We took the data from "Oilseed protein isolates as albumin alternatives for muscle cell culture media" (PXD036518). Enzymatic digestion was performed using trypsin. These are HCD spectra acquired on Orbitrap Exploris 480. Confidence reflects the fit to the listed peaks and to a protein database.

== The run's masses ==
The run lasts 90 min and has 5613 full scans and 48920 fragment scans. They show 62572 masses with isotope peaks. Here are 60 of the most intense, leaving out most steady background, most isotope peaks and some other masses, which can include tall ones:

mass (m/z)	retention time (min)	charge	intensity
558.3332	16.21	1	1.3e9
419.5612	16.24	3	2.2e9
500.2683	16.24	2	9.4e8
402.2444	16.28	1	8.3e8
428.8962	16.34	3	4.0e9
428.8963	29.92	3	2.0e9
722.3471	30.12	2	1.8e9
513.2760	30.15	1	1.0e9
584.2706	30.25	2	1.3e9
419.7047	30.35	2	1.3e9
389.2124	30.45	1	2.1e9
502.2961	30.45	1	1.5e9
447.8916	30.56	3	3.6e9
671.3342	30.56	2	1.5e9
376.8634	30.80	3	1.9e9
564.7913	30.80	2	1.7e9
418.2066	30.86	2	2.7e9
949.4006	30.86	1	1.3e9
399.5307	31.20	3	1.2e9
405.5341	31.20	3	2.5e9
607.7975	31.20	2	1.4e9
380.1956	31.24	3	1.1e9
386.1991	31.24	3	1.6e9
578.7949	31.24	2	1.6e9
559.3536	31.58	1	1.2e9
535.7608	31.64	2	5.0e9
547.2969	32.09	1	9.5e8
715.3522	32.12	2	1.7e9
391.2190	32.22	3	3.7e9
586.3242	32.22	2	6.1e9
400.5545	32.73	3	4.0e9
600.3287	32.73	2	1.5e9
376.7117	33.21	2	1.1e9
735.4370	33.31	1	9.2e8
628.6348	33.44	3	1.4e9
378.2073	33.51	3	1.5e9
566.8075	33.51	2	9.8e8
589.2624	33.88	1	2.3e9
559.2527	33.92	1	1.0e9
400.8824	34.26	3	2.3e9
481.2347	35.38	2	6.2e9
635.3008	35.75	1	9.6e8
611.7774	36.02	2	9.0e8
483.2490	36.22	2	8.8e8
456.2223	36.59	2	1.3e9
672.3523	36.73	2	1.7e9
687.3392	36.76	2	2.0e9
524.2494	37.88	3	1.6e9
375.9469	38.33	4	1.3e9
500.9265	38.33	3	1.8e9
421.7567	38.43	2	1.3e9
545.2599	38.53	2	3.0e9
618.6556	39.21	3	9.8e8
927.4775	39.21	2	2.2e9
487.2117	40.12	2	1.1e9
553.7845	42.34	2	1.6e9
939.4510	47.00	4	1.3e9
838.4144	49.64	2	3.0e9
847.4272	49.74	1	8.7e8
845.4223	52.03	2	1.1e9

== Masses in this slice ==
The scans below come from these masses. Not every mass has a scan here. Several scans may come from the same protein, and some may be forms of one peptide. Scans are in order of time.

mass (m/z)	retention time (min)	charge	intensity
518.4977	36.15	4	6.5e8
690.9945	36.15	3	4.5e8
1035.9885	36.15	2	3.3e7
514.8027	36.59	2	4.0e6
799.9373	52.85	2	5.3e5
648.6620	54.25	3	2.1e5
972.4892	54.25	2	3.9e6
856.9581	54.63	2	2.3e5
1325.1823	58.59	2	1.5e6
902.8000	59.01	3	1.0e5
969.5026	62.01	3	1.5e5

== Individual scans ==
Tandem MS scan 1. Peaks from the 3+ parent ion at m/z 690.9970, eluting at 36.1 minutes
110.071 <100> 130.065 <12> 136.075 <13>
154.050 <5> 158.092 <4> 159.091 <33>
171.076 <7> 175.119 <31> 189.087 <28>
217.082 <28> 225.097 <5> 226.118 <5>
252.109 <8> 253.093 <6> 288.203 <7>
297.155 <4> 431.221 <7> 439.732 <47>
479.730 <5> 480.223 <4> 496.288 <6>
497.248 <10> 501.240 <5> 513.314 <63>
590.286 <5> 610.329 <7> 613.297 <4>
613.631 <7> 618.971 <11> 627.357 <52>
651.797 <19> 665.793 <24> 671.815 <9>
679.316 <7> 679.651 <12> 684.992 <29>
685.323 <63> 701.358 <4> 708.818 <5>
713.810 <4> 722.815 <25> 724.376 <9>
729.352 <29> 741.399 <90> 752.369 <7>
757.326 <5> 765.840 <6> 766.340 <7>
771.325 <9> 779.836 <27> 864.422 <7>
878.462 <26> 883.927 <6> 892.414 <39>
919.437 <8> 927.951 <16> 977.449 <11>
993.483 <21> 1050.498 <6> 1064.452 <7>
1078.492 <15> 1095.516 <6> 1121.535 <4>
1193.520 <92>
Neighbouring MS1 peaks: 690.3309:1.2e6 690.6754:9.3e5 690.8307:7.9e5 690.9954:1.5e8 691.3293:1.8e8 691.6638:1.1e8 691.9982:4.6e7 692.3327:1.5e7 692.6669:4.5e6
Fragment ions: [(175.119, "y1 +R"), (288.203, "y2 +I"), (513.314, "y4 +PQ"), (627.357, "y5 +N"), (741.399, "y6 +N"), (878.462, "y7 +H"), (439.732, "y7++"), (993.483, "y8 +D"), (497.248, "y8++"), (590.286, "y9++ +W"), (671.815, "y10++ +Y"), (927.951, "y15++"), (618.971, "y15+++"), (217.082, "b2 +SE"), (501.240, "b5 +AGR"), (729.352, "b7 +VE"), (892.414, "b8 +Y"), (1078.492, "b9 +W"), (1193.520, "b10 +D"), (665.793, "b11++ +H"), (722.815, "b12++ +N"), (779.836, "b13++ +N"), (158.092, "y1-NH3"), (496.288, "y4-NH3"), (610.329, "y5-NH3"), (724.376, "y6-NH3"), (431.221, "y7-NH3++"), (883.927, "y14-NH3++"), (919.437, "y15-NH3++"), (713.810, "b12-H2O++"), (771.325, "b13-NH3++"), (189.087, "a2"), (701.358, "a7"), (864.422, "a8"), (1050.498, "a9"), (684.992, "p-H2O+++"), (685.323, "p-NH3+++"), (225.097, "internal DH-CO"), (226.118, "internal PQ"), (252.109, "internal HN"), (253.093, "internal DH"), (110.071, "H immonium"), (136.075, "Y immonium"), (159.091, "W immonium")]
Best hit: SEAGRVEYWDHNNPQIR
Confidence: 99%
Next best: none in contention

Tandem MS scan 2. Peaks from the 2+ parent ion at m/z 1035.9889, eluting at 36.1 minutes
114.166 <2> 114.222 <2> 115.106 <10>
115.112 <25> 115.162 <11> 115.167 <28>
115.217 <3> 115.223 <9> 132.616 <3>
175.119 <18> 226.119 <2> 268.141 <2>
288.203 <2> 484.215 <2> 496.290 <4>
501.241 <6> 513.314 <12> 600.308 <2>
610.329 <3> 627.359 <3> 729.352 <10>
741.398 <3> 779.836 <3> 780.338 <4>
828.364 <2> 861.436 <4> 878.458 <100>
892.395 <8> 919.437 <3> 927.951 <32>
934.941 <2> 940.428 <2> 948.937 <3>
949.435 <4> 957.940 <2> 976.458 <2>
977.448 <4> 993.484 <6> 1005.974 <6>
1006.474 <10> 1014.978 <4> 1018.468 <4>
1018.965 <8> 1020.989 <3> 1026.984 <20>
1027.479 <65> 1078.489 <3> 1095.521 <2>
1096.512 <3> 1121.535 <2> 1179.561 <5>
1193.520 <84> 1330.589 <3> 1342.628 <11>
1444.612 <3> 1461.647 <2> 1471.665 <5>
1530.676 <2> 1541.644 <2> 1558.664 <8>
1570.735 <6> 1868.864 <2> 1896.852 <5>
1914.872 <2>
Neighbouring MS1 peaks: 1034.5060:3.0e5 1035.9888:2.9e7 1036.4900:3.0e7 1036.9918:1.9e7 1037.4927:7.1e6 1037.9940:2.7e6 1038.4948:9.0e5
The same neutral mass as scan 1, in a different charge state and at about the same time. Shared peaks include that scan's y1, y2, y4, y5, y6, y7, y8 and y15++.
Fragment ions: [(175.119, "y1 +R"), (288.203, "y2 +I"), (513.314, "y4 +PQ"), (627.359, "y5 +N"), (741.398, "y6 +N"), (878.458, "y7 +H"), (993.484, "y8 +D"), (1179.561, "y9 +W"), (1342.628, "y10 +Y"), (1471.665, "y11 +E"), (1570.735, "y12 +V"), (927.951, "y15++ +AGR"), (501.241, "b5"), (600.308, "b6 +V"), (729.352, "b7 +E"), (1078.489, "b9 +YW"), (1193.520, "b10 +D"), (1330.589, "b11 +H"), (1444.612, "b12 +N"), (1558.664, "b13 +N"), (779.836, "b13++"), (828.364, "b14++ +P"), (892.395, "b15++ +Q"), (1896.852, "b16 +I"), (948.937, "b16++"), (496.290, "y4-NH3"), (610.329, "y5-NH3"), (861.436, "y7-NH3"), (976.458, "y8-NH3"), (919.437, "y15-NH3++"), (484.215, "b5-NH3"), (1541.644, "b13-NH3"), (940.428, "b16-NH3++"), (1530.676, "a13"), (1868.864, "a16"), (1026.984, "p-H2O++"), (1027.479, "p-NH3++"), (226.119, "internal PQ"), (780.338, "b13++ iso1"), (949.435, "b16++ iso1")]
Best hit: SEAGRVEYWDHNNPQIR
Confidence: 99%
Next best: none in contention

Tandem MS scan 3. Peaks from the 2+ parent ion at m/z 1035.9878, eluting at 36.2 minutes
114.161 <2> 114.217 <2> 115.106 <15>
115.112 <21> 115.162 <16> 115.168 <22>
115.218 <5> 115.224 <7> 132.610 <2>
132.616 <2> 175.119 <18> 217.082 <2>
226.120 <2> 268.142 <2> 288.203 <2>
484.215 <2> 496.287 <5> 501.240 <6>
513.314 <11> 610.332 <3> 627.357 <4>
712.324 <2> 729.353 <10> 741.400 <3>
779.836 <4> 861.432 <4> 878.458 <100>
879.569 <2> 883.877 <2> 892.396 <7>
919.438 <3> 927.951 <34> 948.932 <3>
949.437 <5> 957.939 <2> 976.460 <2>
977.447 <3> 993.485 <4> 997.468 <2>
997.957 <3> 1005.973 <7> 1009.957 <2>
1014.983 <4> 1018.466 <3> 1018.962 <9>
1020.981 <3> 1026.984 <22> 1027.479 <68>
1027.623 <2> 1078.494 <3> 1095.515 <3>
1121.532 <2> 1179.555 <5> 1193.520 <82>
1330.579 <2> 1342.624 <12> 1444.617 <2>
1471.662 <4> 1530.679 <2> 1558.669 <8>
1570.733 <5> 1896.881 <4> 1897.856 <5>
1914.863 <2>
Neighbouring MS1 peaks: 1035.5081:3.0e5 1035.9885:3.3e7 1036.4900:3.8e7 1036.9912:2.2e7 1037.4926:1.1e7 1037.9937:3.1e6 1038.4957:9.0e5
The same precursor as scan 2 and at about the same time. The peaks in common include that scan's y6, y7, y8, y9, y10, y11, y12 and y15++.
Fragment ions: [(175.119, "y1 +R"), (288.203, "y2 +I"), (513.314, "y4 +PQ"), (627.357, "y5 +N"), (741.400, "y6 +N"), (878.458, "y7 +H"), (993.485, "y8 +D"), (1179.555, "y9 +W"), (1342.624, "y10 +Y"), (1471.662, "y11 +E"), (1570.733, "y12 +V"), (927.951, "y15++ +AGR"), (217.082, "b2 +SE"), (501.240, "b5 +AGR"), (729.353, "b7 +VE"), (1078.494, "b9 +YW"), (1193.520, "b10 +D"), (1330.579, "b11 +H"), (1444.617, "b12 +N"), (1558.669, "b13 +N"), (779.836, "b13++"), (892.396, "b15++ +PQ"), (1896.881, "b16 +I"), (948.932, "b16++"), (496.287, "y4-NH3"), (610.332, "y5-NH3"), (861.432, "y7-NH3"), (976.460, "y8-NH3"), (919.438, "y15-NH3++"), (484.215, "b5-NH3"), (712.324, "b7-NH3"), (883.877, "b15-NH3++"), (1530.679, "a13"), (1026.984, "p-H2O++"), (1027.479, "p-NH3++"), (226.120, "internal PQ"), (949.437, "b16++ iso1")]
Best hit: SEAGRVEYWDHNNPQIR
Confidence: 99%
Next best: none in contention

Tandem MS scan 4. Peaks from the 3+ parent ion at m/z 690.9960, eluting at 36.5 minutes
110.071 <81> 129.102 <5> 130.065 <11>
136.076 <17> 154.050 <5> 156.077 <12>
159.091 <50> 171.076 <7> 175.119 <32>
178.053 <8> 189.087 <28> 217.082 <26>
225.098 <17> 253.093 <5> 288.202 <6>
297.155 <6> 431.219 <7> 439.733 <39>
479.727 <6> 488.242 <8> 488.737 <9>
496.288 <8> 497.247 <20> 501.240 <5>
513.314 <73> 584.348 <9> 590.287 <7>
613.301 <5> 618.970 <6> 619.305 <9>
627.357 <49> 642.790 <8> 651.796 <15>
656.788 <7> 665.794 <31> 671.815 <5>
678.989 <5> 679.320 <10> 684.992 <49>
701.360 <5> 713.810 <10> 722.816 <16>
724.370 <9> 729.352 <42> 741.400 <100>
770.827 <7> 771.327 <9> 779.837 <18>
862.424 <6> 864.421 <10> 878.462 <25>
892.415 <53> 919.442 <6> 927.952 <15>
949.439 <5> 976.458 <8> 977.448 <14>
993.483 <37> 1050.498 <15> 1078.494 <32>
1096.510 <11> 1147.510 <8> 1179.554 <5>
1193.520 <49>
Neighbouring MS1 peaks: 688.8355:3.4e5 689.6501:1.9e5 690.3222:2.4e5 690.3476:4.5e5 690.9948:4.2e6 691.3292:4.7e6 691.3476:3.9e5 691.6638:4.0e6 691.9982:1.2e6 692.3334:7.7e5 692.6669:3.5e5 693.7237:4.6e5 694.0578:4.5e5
Same neutral mass as scan 2, in a different charge state and at about the same time. The peaks in common include that scan's y2, y4, y5, y6, y7, y8, y9 and y15++.
Fragment ions: [(175.119, "y1 +R"), (288.202, "y2 +I"), (513.314, "y4 +PQ"), (627.357, "y5 +N"), (741.400, "y6 +N"), (878.462, "y7 +H"), (439.733, "y7++"), (993.483, "y8 +D"), (497.247, "y8++"), (1179.554, "y9 +W"), (590.287, "y9++"), (671.815, "y10++ +Y"), (927.952, "y15++"), (618.970, "y15+++"), (217.082, "b2 +SE"), (501.240, "b5 +AGR"), (729.352, "b7 +VE"), (892.415, "b8 +Y"), (1078.494, "b9 +W"), (1193.520, "b10 +D"), (665.794, "b11++ +H"), (722.816, "b12++ +N"), (779.837, "b13++ +N"), (496.288, "y4-NH3"), (724.370, "y6-NH3"), (431.219, "y7-NH3++"), (976.458, "y8-NH3"), (488.242, "y8-H2O++"), (488.737, "y8-NH3++"), (919.442, "y15-NH3++"), (656.788, "b11-H2O++"), (713.810, "b12-H2O++"), (770.827, "b13-H2O++"), (771.327, "b13-NH3++"), (189.087, "a2"), (701.360, "a7"), (864.421, "a8"), (1050.498, "a9"), (684.992, "p-H2O+++"), (225.098, "internal DH-CO"), (253.093, "internal DH"), (110.071, "H immonium"), (136.076, "Y immonium"), (159.091, "W immonium"), (619.305, "y15+++ iso1")]
Best hit: SEAGRVEYWDHNNPQIR
Confidence: 99%
Next best: none in contention

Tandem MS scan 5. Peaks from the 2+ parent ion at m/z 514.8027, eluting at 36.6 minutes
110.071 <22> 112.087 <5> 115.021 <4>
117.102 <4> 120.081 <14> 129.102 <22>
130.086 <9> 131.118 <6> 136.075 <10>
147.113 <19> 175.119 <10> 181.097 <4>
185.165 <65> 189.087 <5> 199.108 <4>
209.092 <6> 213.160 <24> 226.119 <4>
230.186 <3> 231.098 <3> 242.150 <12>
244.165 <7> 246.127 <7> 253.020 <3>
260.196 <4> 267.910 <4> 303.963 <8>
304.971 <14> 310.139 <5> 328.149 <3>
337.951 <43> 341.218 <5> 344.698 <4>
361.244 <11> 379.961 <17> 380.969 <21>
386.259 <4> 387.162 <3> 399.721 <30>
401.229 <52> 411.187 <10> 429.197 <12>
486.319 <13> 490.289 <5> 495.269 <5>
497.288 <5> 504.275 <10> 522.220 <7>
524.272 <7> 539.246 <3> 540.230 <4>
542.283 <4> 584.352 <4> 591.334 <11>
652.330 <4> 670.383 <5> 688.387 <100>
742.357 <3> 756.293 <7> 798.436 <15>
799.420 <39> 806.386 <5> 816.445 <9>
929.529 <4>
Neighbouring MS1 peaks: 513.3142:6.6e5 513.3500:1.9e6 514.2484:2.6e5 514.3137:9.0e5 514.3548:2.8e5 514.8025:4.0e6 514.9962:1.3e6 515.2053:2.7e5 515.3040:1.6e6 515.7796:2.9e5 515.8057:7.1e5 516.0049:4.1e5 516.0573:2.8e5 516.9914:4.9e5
Fragment ions: [(147.113, "y1 +K"), (260.196, "y2 +I"), (361.244, "y3 +T"), (490.289, "y4 +E"), (591.334, "y5 +T"), (688.387, "y6 +P"), (344.698, "y6++"), (816.445, "y7 +Q"), (929.529, "y8 +L"), (213.160, "b2 +VL"), (341.218, "b3 +Q"), (129.102, "y1-H2O"), (130.086, "y1-NH3"), (670.383, "y6-H2O"), (798.436, "y7-H2O"), (799.420, "y7-NH3"), (399.721, "y7-H2O++"), (185.165, "a2"), (181.097, "internal PT-H2O"), (199.108, "internal PT"), (226.119, "internal QP"), (231.098, "internal TE"), (242.150, "internal LQ"), (310.139, "internal PTE-H2O"), (328.149, "internal PTE"), (429.197, "internal PTET"), (542.283, "internal PTETI")]
Best hit: VLQPTETIK
Confidence: 99%
Next best: none in contention

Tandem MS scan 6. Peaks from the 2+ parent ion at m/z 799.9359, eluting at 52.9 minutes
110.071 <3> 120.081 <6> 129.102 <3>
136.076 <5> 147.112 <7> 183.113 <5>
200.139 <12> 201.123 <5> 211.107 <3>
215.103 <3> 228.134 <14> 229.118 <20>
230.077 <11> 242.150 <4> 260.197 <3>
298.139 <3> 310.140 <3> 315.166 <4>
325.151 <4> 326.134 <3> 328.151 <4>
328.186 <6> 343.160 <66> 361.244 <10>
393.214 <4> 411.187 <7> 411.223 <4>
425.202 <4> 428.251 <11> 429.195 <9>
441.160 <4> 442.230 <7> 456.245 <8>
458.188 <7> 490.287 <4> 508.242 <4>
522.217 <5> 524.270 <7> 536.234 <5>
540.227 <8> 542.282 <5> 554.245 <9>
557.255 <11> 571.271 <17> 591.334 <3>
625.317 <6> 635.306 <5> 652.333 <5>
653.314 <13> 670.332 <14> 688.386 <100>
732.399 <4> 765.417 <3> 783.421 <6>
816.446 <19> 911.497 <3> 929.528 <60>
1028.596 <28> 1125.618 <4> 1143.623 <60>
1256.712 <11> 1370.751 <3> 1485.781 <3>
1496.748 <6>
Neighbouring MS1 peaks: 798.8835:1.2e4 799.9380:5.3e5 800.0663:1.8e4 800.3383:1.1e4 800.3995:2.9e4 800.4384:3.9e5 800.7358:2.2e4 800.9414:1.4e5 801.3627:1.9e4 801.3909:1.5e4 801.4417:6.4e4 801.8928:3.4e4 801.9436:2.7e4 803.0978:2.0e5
Relative to scan 5, the neutral mass is about 570.27 Da heavier. Shared peaks include scan 5's y1, y2, y3, y4, y5, y6, y7 and y8. Moved by the same mass: that scan's b2 to 783.421 (b7 here).
Fragment ions: [(147.112, "y1 +K"), (260.197, "y2 +I"), (361.244, "y3 +T"), (490.287, "y4 +E"), (591.334, "y5 +T"), (688.386, "y6 +P"), (816.446, "y7 +Q"), (929.528, "y8 +L"), (1028.596, "y9 +V"), (1143.623, "y10 +D"), (1256.712, "y11 +L"), (1370.751, "y12 +N"), (1485.781, "y13 +D"), (229.118, "b2 +LD"), (343.160, "b3 +N"), (456.245, "b4 +L"), (571.271, "b5 +D"), (783.421, "b7 +VL"), (129.102, "y1-H2O"), (1125.618, "y10-H2O"), (211.107, "b2-H2O"), (325.151, "b3-H2O"), (326.134, "b3-NH3"), (554.245, "b5-NH3"), (652.333, "b6-H2O"), (653.314, "b6-NH3"), (765.417, "b7-H2O"), (201.123, "a2"), (315.166, "a3"), (428.251, "a4"), (200.139, "internal NL-CO"), (215.103, "internal DV"), (228.134, "internal NL"), (230.077, "internal DN"), (242.150, "internal LQ"), (310.140, "internal PTE-H2O"), (328.151, "internal PTE"), (328.186, "internal LDV"), (429.195, "internal PTET"), (442.230, "internal NLDV"), (458.188, "internal DNLD"), (542.282, "internal PTETI")]
Best hit: LDNLDVLQPTETIK
Confidence: 99%
Next best: none in contention

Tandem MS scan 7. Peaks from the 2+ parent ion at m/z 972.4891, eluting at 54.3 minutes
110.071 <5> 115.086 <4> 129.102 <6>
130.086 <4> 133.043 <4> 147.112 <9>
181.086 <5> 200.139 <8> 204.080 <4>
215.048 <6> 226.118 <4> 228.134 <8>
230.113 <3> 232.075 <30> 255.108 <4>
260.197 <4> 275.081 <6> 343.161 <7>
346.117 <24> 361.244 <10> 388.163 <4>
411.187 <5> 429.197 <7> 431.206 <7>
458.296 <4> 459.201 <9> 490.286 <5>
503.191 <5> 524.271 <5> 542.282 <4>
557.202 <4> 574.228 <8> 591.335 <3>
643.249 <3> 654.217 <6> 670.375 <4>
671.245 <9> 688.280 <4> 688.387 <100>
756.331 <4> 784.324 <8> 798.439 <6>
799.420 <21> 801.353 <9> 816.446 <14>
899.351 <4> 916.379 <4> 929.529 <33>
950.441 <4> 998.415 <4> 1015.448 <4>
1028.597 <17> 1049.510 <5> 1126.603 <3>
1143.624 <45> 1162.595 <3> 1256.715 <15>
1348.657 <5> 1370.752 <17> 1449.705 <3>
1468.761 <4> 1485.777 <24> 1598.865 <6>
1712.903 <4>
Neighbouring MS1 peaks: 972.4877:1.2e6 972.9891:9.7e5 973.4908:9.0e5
Against scan 6, this peptide measures about 345.11 Da heavier. Shared peaks include scan 6's y6, y7, y8, y9, y10, y11, y12 and y13. Shifted by that mass: that scan's b2 to 574.228 (b5 here), b4 to 801.353 (b7 here), b5 to 916.379 (b8 here).
Fragment ions: [(147.112, "y1 +K"), (260.197, "y2 +I"), (361.244, "y3 +T"), (490.286, "y4 +E"), (591.335, "y5 +T"), (688.387, "y6 +P"), (816.446, "y7 +Q"), (929.529, "y8 +L"), (1028.597, "y9 +V"), (1143.624, "y10 +D"), (1256.715, "y11 +L"), (1370.752, "y12 +N"), (1485.777, "y13 +D"), (1598.865, "y14 +L"), (1712.903, "y15 +N"), (232.075, "b2 +AC(cam)"), (346.117, "b3 +N"), (459.201, "b4 +L"), (574.228, "b5 +D"), (801.353, "b7 +NL"), (916.379, "b8 +D"), (1015.448, "b9 +V"), (129.102, "y1-H2O"), (130.086, "y1-NH3"), (670.375, "y6-H2O"), (798.439, "y7-H2O"), (799.420, "y7-NH3"), (1126.603, "y10-NH3"), (1468.761, "y13-NH3"), (557.202, "b5-NH3"), (671.245, "b6-NH3"), (784.324, "b7-NH3"), (899.351, "b8-NH3"), (998.415, "b9-NH3"), (204.080, "a2"), (431.206, "a4"), (200.139, "internal NL-CO"), (226.118, "internal QP"), (228.134, "internal NL"), (275.081, "internal C(cam)N"), (343.161, "internal NLD"), (388.163, "internal C(cam)NL"), (429.197, "internal PTET"), (503.191, "internal C(cam)NLD"), (542.282, "internal PTETI"), (133.043, "C(cam) immonium")]
Best hit: AC(cam)NLDNLDVLQPTETIK
Confidence: 99%
Next best: none in contention

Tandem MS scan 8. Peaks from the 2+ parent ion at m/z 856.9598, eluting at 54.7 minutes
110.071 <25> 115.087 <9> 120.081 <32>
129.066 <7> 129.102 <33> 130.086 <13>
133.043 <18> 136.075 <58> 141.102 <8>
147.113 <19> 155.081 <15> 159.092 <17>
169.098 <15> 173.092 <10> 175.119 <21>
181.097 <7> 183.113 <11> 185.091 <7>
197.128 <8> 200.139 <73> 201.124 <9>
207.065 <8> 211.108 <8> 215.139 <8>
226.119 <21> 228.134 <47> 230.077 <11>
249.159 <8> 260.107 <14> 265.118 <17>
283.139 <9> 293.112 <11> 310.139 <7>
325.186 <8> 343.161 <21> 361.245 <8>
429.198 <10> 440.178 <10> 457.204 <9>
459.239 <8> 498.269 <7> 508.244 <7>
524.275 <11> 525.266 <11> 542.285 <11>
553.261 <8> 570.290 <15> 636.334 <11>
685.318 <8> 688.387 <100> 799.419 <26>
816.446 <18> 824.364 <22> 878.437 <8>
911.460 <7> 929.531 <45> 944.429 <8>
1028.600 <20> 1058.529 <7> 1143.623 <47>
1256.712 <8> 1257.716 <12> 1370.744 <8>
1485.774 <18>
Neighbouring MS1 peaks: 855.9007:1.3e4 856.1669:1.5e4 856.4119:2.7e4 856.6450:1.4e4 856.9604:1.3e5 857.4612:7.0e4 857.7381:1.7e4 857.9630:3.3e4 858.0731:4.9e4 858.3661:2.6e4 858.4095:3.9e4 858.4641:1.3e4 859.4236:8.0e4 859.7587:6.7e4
Against scan 6, the neutral mass is about 114.05 Da heavier. Recurring here: scan 6's y6, y7, y8, y9, y10, y11, y12 and y13. Shifted by that mass: that scan's b2 to 343.161 (b3 here), b3 to 457.204 (b4 here), b4 to 570.290 (b5 here), b5 to 685.318 (b6 here).
Fragment ions: [(147.113, "y1 +K"), (361.245, "y3 +TI"), (688.387, "y6 +PTE"), (816.446, "y7 +Q"), (929.531, "y8 +L"), (1028.600, "y9 +V"), (1143.623, "y10 +D"), (1256.712, "y11 +L"), (1370.744, "y12 +N"), (1485.774, "y13 +D"), (228.134, "b2 +NL"), (343.161, "b3 +D"), (457.204, "b4 +N"), (570.290, "b5 +L"), (685.318, "b6 +D"), (129.102, "y1-H2O"), (130.086, "y1-NH3"), (799.419, "y7-NH3"), (211.108, "b2-NH3"), (440.178, "b4-NH3"), (553.261, "b5-NH3"), (200.139, "a2"), (197.128, "internal TI-H2O"), (215.139, "internal TI"), (226.119, "internal QP"), (230.077, "internal DN"), (429.198, "internal PTET"), (542.285, "internal PTETI"), (1257.716, "y11 iso1")]
Best hit: NLDNLDVLQPTETIK
Confidence: 99%
Next best: none in contention

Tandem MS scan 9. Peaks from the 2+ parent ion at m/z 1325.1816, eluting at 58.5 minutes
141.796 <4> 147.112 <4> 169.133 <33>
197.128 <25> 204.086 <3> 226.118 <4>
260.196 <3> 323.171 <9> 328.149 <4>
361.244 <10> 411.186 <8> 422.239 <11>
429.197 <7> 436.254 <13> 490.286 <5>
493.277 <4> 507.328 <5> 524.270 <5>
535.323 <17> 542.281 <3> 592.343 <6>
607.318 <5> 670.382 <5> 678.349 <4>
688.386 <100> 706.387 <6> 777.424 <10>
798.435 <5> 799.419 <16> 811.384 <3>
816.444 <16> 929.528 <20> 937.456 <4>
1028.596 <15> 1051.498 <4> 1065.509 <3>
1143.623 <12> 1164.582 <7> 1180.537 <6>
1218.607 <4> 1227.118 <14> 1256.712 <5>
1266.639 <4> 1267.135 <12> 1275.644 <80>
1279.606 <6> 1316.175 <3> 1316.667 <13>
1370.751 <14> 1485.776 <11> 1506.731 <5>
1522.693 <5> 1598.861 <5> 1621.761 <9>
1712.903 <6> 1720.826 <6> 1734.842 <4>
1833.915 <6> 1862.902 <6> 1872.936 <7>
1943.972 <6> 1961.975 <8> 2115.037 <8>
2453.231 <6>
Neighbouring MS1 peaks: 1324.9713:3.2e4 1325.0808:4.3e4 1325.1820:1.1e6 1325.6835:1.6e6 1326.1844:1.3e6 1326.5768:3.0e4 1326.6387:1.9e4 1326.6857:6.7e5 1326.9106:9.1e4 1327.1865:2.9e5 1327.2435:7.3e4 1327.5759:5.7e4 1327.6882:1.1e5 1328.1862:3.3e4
Fragment ions: [(147.112, "y1 +K"), (260.196, "y2 +I"), (361.244, "y3 +T"), (490.286, "y4 +E"), (688.386, "y6 +PT"), (816.444, "y7 +Q"), (929.528, "y8 +L"), (1028.596, "y9 +V"), (1143.623, "y10 +D"), (1256.712, "y11 +L"), (1370.751, "y12 +N"), (1485.776, "y13 +D"), (1598.861, "y14 +L"), (1712.903, "y15 +N"), (1872.936, "y16 +C(cam)"), (1943.972, "y17 +A"), (2115.037, "y19 +GN"), (2453.231, "y22 +PQL"), (1227.118, "y22++"), (1275.644, "y23++ +P"), (197.128, "b2 +VP"), (422.239, "b4 +PQ"), (535.323, "b5 +L"), (592.343, "b6 +G"), (706.387, "b7 +N"), (777.424, "b8 +A"), (937.456, "b9 +C(cam)"), (1051.498, "b10 +N"), (1164.582, "b11 +L"), (1279.606, "b12 +D"), (1506.731, "b14 +NL"), (1621.761, "b15 +D"), (1720.826, "b16 +V"), (1833.915, "b17 +L"), (1961.975, "b18 +Q"), (670.382, "y6-H2O"), (798.435, "y7-H2O"), (799.419, "y7-NH3"), (1218.607, "y22-NH3++"), (1266.639, "y23-H2O++"), (1267.135, "y23-NH3++"), (169.133, "a2"), (507.328, "a5"), (1316.175, "p-H2O++"), (1316.667, "p-NH3++"), (226.118, "internal PQ"), (323.171, "internal PPQ"), (328.149, "internal PTE"), (429.197, "internal PTET"), (436.254, "internal PPQL"), (493.277, "internal PPQLG"), (542.281, "internal PTETI"), (607.318, "internal PPQLGN")]
Best hit: VPPQLGNAC(cam)NLDNLDVLQPTETIK
Confidence: 50%
Next best: VPPQIGNAC(cam)NLDNLDVLQPTETIK 50%
Leucine and isoleucine cannot be told apart here.

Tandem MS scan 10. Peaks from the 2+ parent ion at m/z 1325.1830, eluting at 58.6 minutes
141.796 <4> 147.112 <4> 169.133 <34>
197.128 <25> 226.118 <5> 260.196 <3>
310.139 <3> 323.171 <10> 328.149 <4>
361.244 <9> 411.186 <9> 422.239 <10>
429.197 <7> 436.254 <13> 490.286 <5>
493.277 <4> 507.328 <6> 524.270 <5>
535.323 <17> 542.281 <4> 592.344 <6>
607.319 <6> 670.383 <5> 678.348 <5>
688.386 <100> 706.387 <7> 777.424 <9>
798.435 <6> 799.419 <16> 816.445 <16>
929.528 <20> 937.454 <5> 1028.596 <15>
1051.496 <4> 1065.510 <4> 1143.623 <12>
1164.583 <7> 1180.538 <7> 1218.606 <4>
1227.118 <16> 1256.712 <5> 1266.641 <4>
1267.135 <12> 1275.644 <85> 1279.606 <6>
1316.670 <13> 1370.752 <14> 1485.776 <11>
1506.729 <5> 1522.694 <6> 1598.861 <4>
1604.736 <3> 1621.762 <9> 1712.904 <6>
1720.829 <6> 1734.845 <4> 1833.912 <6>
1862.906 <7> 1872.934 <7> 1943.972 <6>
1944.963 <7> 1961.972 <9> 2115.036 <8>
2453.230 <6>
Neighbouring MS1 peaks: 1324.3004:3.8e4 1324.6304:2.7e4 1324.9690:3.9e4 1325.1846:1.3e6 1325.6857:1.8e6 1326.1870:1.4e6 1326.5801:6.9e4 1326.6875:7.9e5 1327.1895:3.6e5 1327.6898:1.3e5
Fragment ions: [(147.112, "y1 +K"), (260.196, "y2 +I"), (361.244, "y3 +T"), (490.286, "y4 +E"), (688.386, "y6 +PT"), (816.445, "y7 +Q"), (929.528, "y8 +L"), (1028.596, "y9 +V"), (1143.623, "y10 +D"), (1256.712, "y11 +L"), (1370.752, "y12 +N"), (1485.776, "y13 +D"), (1598.861, "y14 +L"), (1712.904, "y15 +N"), (1872.934, "y16 +C(cam)"), (1943.972, "y17 +A"), (2115.036, "y19 +GN"), (2453.230, "y22 +PQL"), (1227.118, "y22++"), (1275.644, "y23++ +P"), (197.128, "b2 +VP"), (422.239, "b4 +PQ"), (535.323, "b5 +L"), (592.344, "b6 +G"), (706.387, "b7 +N"), (777.424, "b8 +A"), (937.454, "b9 +C(cam)"), (1051.496, "b10 +N"), (1164.583, "b11 +L"), (1279.606, "b12 +D"), (1506.729, "b14 +NL"), (1621.762, "b15 +D"), (1720.829, "b16 +V"), (1833.912, "b17 +L"), (1961.972, "b18 +Q"), (798.435, "y7-H2O"), (799.419, "y7-NH3"), (1218.606, "y22-NH3++"), (1266.641, "y23-H2O++"), (1267.135, "y23-NH3++"), (1604.736, "b15-NH3"), (169.133, "a2"), (507.328, "a5"), (1316.670, "p-NH3++"), (226.118, "internal PQ"), (310.139, "internal PTE-H2O"), (323.171, "internal PPQ"), (328.149, "internal PTE"), (429.197, "internal PTET"), (436.254, "internal PPQL"), (493.277, "internal PPQLG"), (542.281, "internal PTETI"), (607.319, "internal PPQLGN"), (1944.963, "y17 iso1")]
Best hit: VPPQLGNAC(cam)NLDNLDVLQPTETIK
Confidence: 50%
Next best: VPPQIGNAC(cam)NLDNLDVLQPTETIK 50%
Leucine and isoleucine cannot be told apart here.

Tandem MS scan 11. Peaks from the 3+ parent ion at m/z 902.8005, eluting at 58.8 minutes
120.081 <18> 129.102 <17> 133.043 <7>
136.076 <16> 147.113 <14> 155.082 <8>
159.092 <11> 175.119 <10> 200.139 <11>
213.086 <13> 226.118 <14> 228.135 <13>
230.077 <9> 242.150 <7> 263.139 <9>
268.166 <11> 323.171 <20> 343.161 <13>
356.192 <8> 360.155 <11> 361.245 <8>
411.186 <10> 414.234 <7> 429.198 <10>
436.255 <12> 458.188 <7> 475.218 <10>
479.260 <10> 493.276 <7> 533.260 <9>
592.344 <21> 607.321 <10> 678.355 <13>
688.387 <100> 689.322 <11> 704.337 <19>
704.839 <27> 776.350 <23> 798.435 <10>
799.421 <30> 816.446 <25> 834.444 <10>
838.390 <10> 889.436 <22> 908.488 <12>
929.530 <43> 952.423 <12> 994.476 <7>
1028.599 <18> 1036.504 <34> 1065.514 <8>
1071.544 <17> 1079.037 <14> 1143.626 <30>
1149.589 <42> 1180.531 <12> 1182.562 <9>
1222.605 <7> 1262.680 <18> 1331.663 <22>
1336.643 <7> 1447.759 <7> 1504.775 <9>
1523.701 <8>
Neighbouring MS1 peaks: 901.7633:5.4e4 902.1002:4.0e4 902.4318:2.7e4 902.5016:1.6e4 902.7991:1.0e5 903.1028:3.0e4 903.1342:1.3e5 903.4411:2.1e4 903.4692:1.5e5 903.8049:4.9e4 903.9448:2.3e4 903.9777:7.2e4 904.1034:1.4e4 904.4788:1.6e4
Fragment ions: [(147.113, "y1 +K"), (361.245, "y3 +TI"), (688.387, "y6 +PTE"), (816.446, "y7 +Q"), (929.530, "y8 +L"), (1028.599, "y9 +V"), (1143.626, "y10 +D"), (479.260, "b5"), (592.344, "b6 +L"), (834.444, "b9 +GNA"), (994.476, "b10 +C(cam)"), (798.435, "y7-H2O"), (799.421, "y7-NH3"), (129.102, "a2"), (323.171, "internal PPQ"), (343.161, "internal NLD"), (356.192, "internal LGNA"), (429.198, "internal PTET"), (436.255, "internal PPQL"), (458.188, "internal DNLD"), (493.276, "internal PPQLG"), (607.321, "internal PPQLGN"), (133.043, "C(cam) immonium")]
Best hit: GVPPQLGNAC(cam)NLDNLDVLQPTETIK
Confidence: 50%
Next best: GVPPQIGNAC(cam)NLDNLDVLQPTETIK 50%
Leucine and isoleucine cannot be told apart here.

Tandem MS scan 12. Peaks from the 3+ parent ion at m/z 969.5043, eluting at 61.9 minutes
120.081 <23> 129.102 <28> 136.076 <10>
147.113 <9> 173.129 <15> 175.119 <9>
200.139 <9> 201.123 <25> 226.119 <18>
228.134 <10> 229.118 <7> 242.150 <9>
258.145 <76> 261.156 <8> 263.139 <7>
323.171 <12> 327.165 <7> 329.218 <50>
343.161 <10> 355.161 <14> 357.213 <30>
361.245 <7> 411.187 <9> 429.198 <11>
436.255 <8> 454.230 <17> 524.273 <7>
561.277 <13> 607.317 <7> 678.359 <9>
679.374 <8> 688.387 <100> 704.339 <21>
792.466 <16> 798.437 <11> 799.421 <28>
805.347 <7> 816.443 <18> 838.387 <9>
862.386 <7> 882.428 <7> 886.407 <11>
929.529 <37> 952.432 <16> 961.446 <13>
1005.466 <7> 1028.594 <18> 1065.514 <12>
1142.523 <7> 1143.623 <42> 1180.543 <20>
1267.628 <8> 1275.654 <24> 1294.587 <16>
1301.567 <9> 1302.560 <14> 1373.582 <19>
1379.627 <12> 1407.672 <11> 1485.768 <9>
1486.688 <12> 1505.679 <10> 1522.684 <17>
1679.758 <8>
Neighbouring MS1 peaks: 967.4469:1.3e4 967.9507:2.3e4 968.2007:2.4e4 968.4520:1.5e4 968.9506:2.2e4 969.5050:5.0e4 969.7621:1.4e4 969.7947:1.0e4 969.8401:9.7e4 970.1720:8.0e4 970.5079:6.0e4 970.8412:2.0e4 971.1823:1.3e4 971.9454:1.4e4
Fragment ions: [(147.113, "y1 +K"), (361.245, "y3 +TI"), (688.387, "y6 +PTE"), (816.443, "y7 +Q"), (929.529, "y8 +L"), (1028.594, "y9 +V"), (1143.623, "y10 +D"), (1485.768, "y13 +DNL"), (1275.654, "y23++"), (201.123, "b2 +SL"), (258.145, "b3 +G"), (357.213, "b4 +V"), (679.374, "b7 +PPQ"), (792.466, "b8 +L"), (129.102, "y1-H2O"), (798.437, "y7-H2O"), (799.421, "y7-NH3"), (436.255, "b5-H2O"), (173.129, "a2"), (329.218, "a4"), (200.139, "internal NL-CO"), (226.119, "internal PQ"), (228.134, "internal NL"), (229.118, "internal LD"), (242.150, "internal QL"), (323.171, "internal PPQ"), (327.165, "internal QPT"), (343.161, "internal NLD"), (429.198, "internal PTET"), (607.317, "internal PPQLGN")]
Best hit: SLGVPPQLGNAC(cam)NLDNLDVLQPTETIK
Confidence: 50%
Next best: SLGVPPQIGNAC(cam)NLDNLDVLQPTETIK 50%
Leucine and isoleucine cannot be told apart here.

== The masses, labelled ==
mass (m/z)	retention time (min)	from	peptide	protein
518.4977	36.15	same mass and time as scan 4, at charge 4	SEAGRVEYWDHNNPQIR	CRU1
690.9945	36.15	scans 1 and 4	SEAGRVEYWDHNNPQIR	CRU1
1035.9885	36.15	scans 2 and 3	SEAGRVEYWDHNNPQIR	CRU1
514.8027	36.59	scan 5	VLQPTETIK	CRU1
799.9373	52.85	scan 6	LDNLDVLQPTETIK	CRU1
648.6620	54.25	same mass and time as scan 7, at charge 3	AC(cam)NLDNLDVLQPTETIK	CRU1
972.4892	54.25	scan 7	AC(cam)NLDNLDVLQPTETIK	CRU1
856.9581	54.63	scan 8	NLDNLDVLQPTETIK	CRU1
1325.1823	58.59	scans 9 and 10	VPPQLGNAC(cam)NLDNLDVLQPTETIK (I or L uncertain)	CRU1
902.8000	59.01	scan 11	GVPPQLGNAC(cam)NLDNLDVLQPTETIK (I or L uncertain)	CRU1
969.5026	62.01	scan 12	SLGVPPQLGNAC(cam)NLDNLDVLQPTETIK (I or L uncertain)	CRU1

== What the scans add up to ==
- Scans 1, 2, 3, 4, 5, 6, 7, 8, 9, 10, 11 and 12: 8 peptides of Cruciferin CRU1 (CRU1, P33525). These scans cover residues 26-69 of its 509 residues.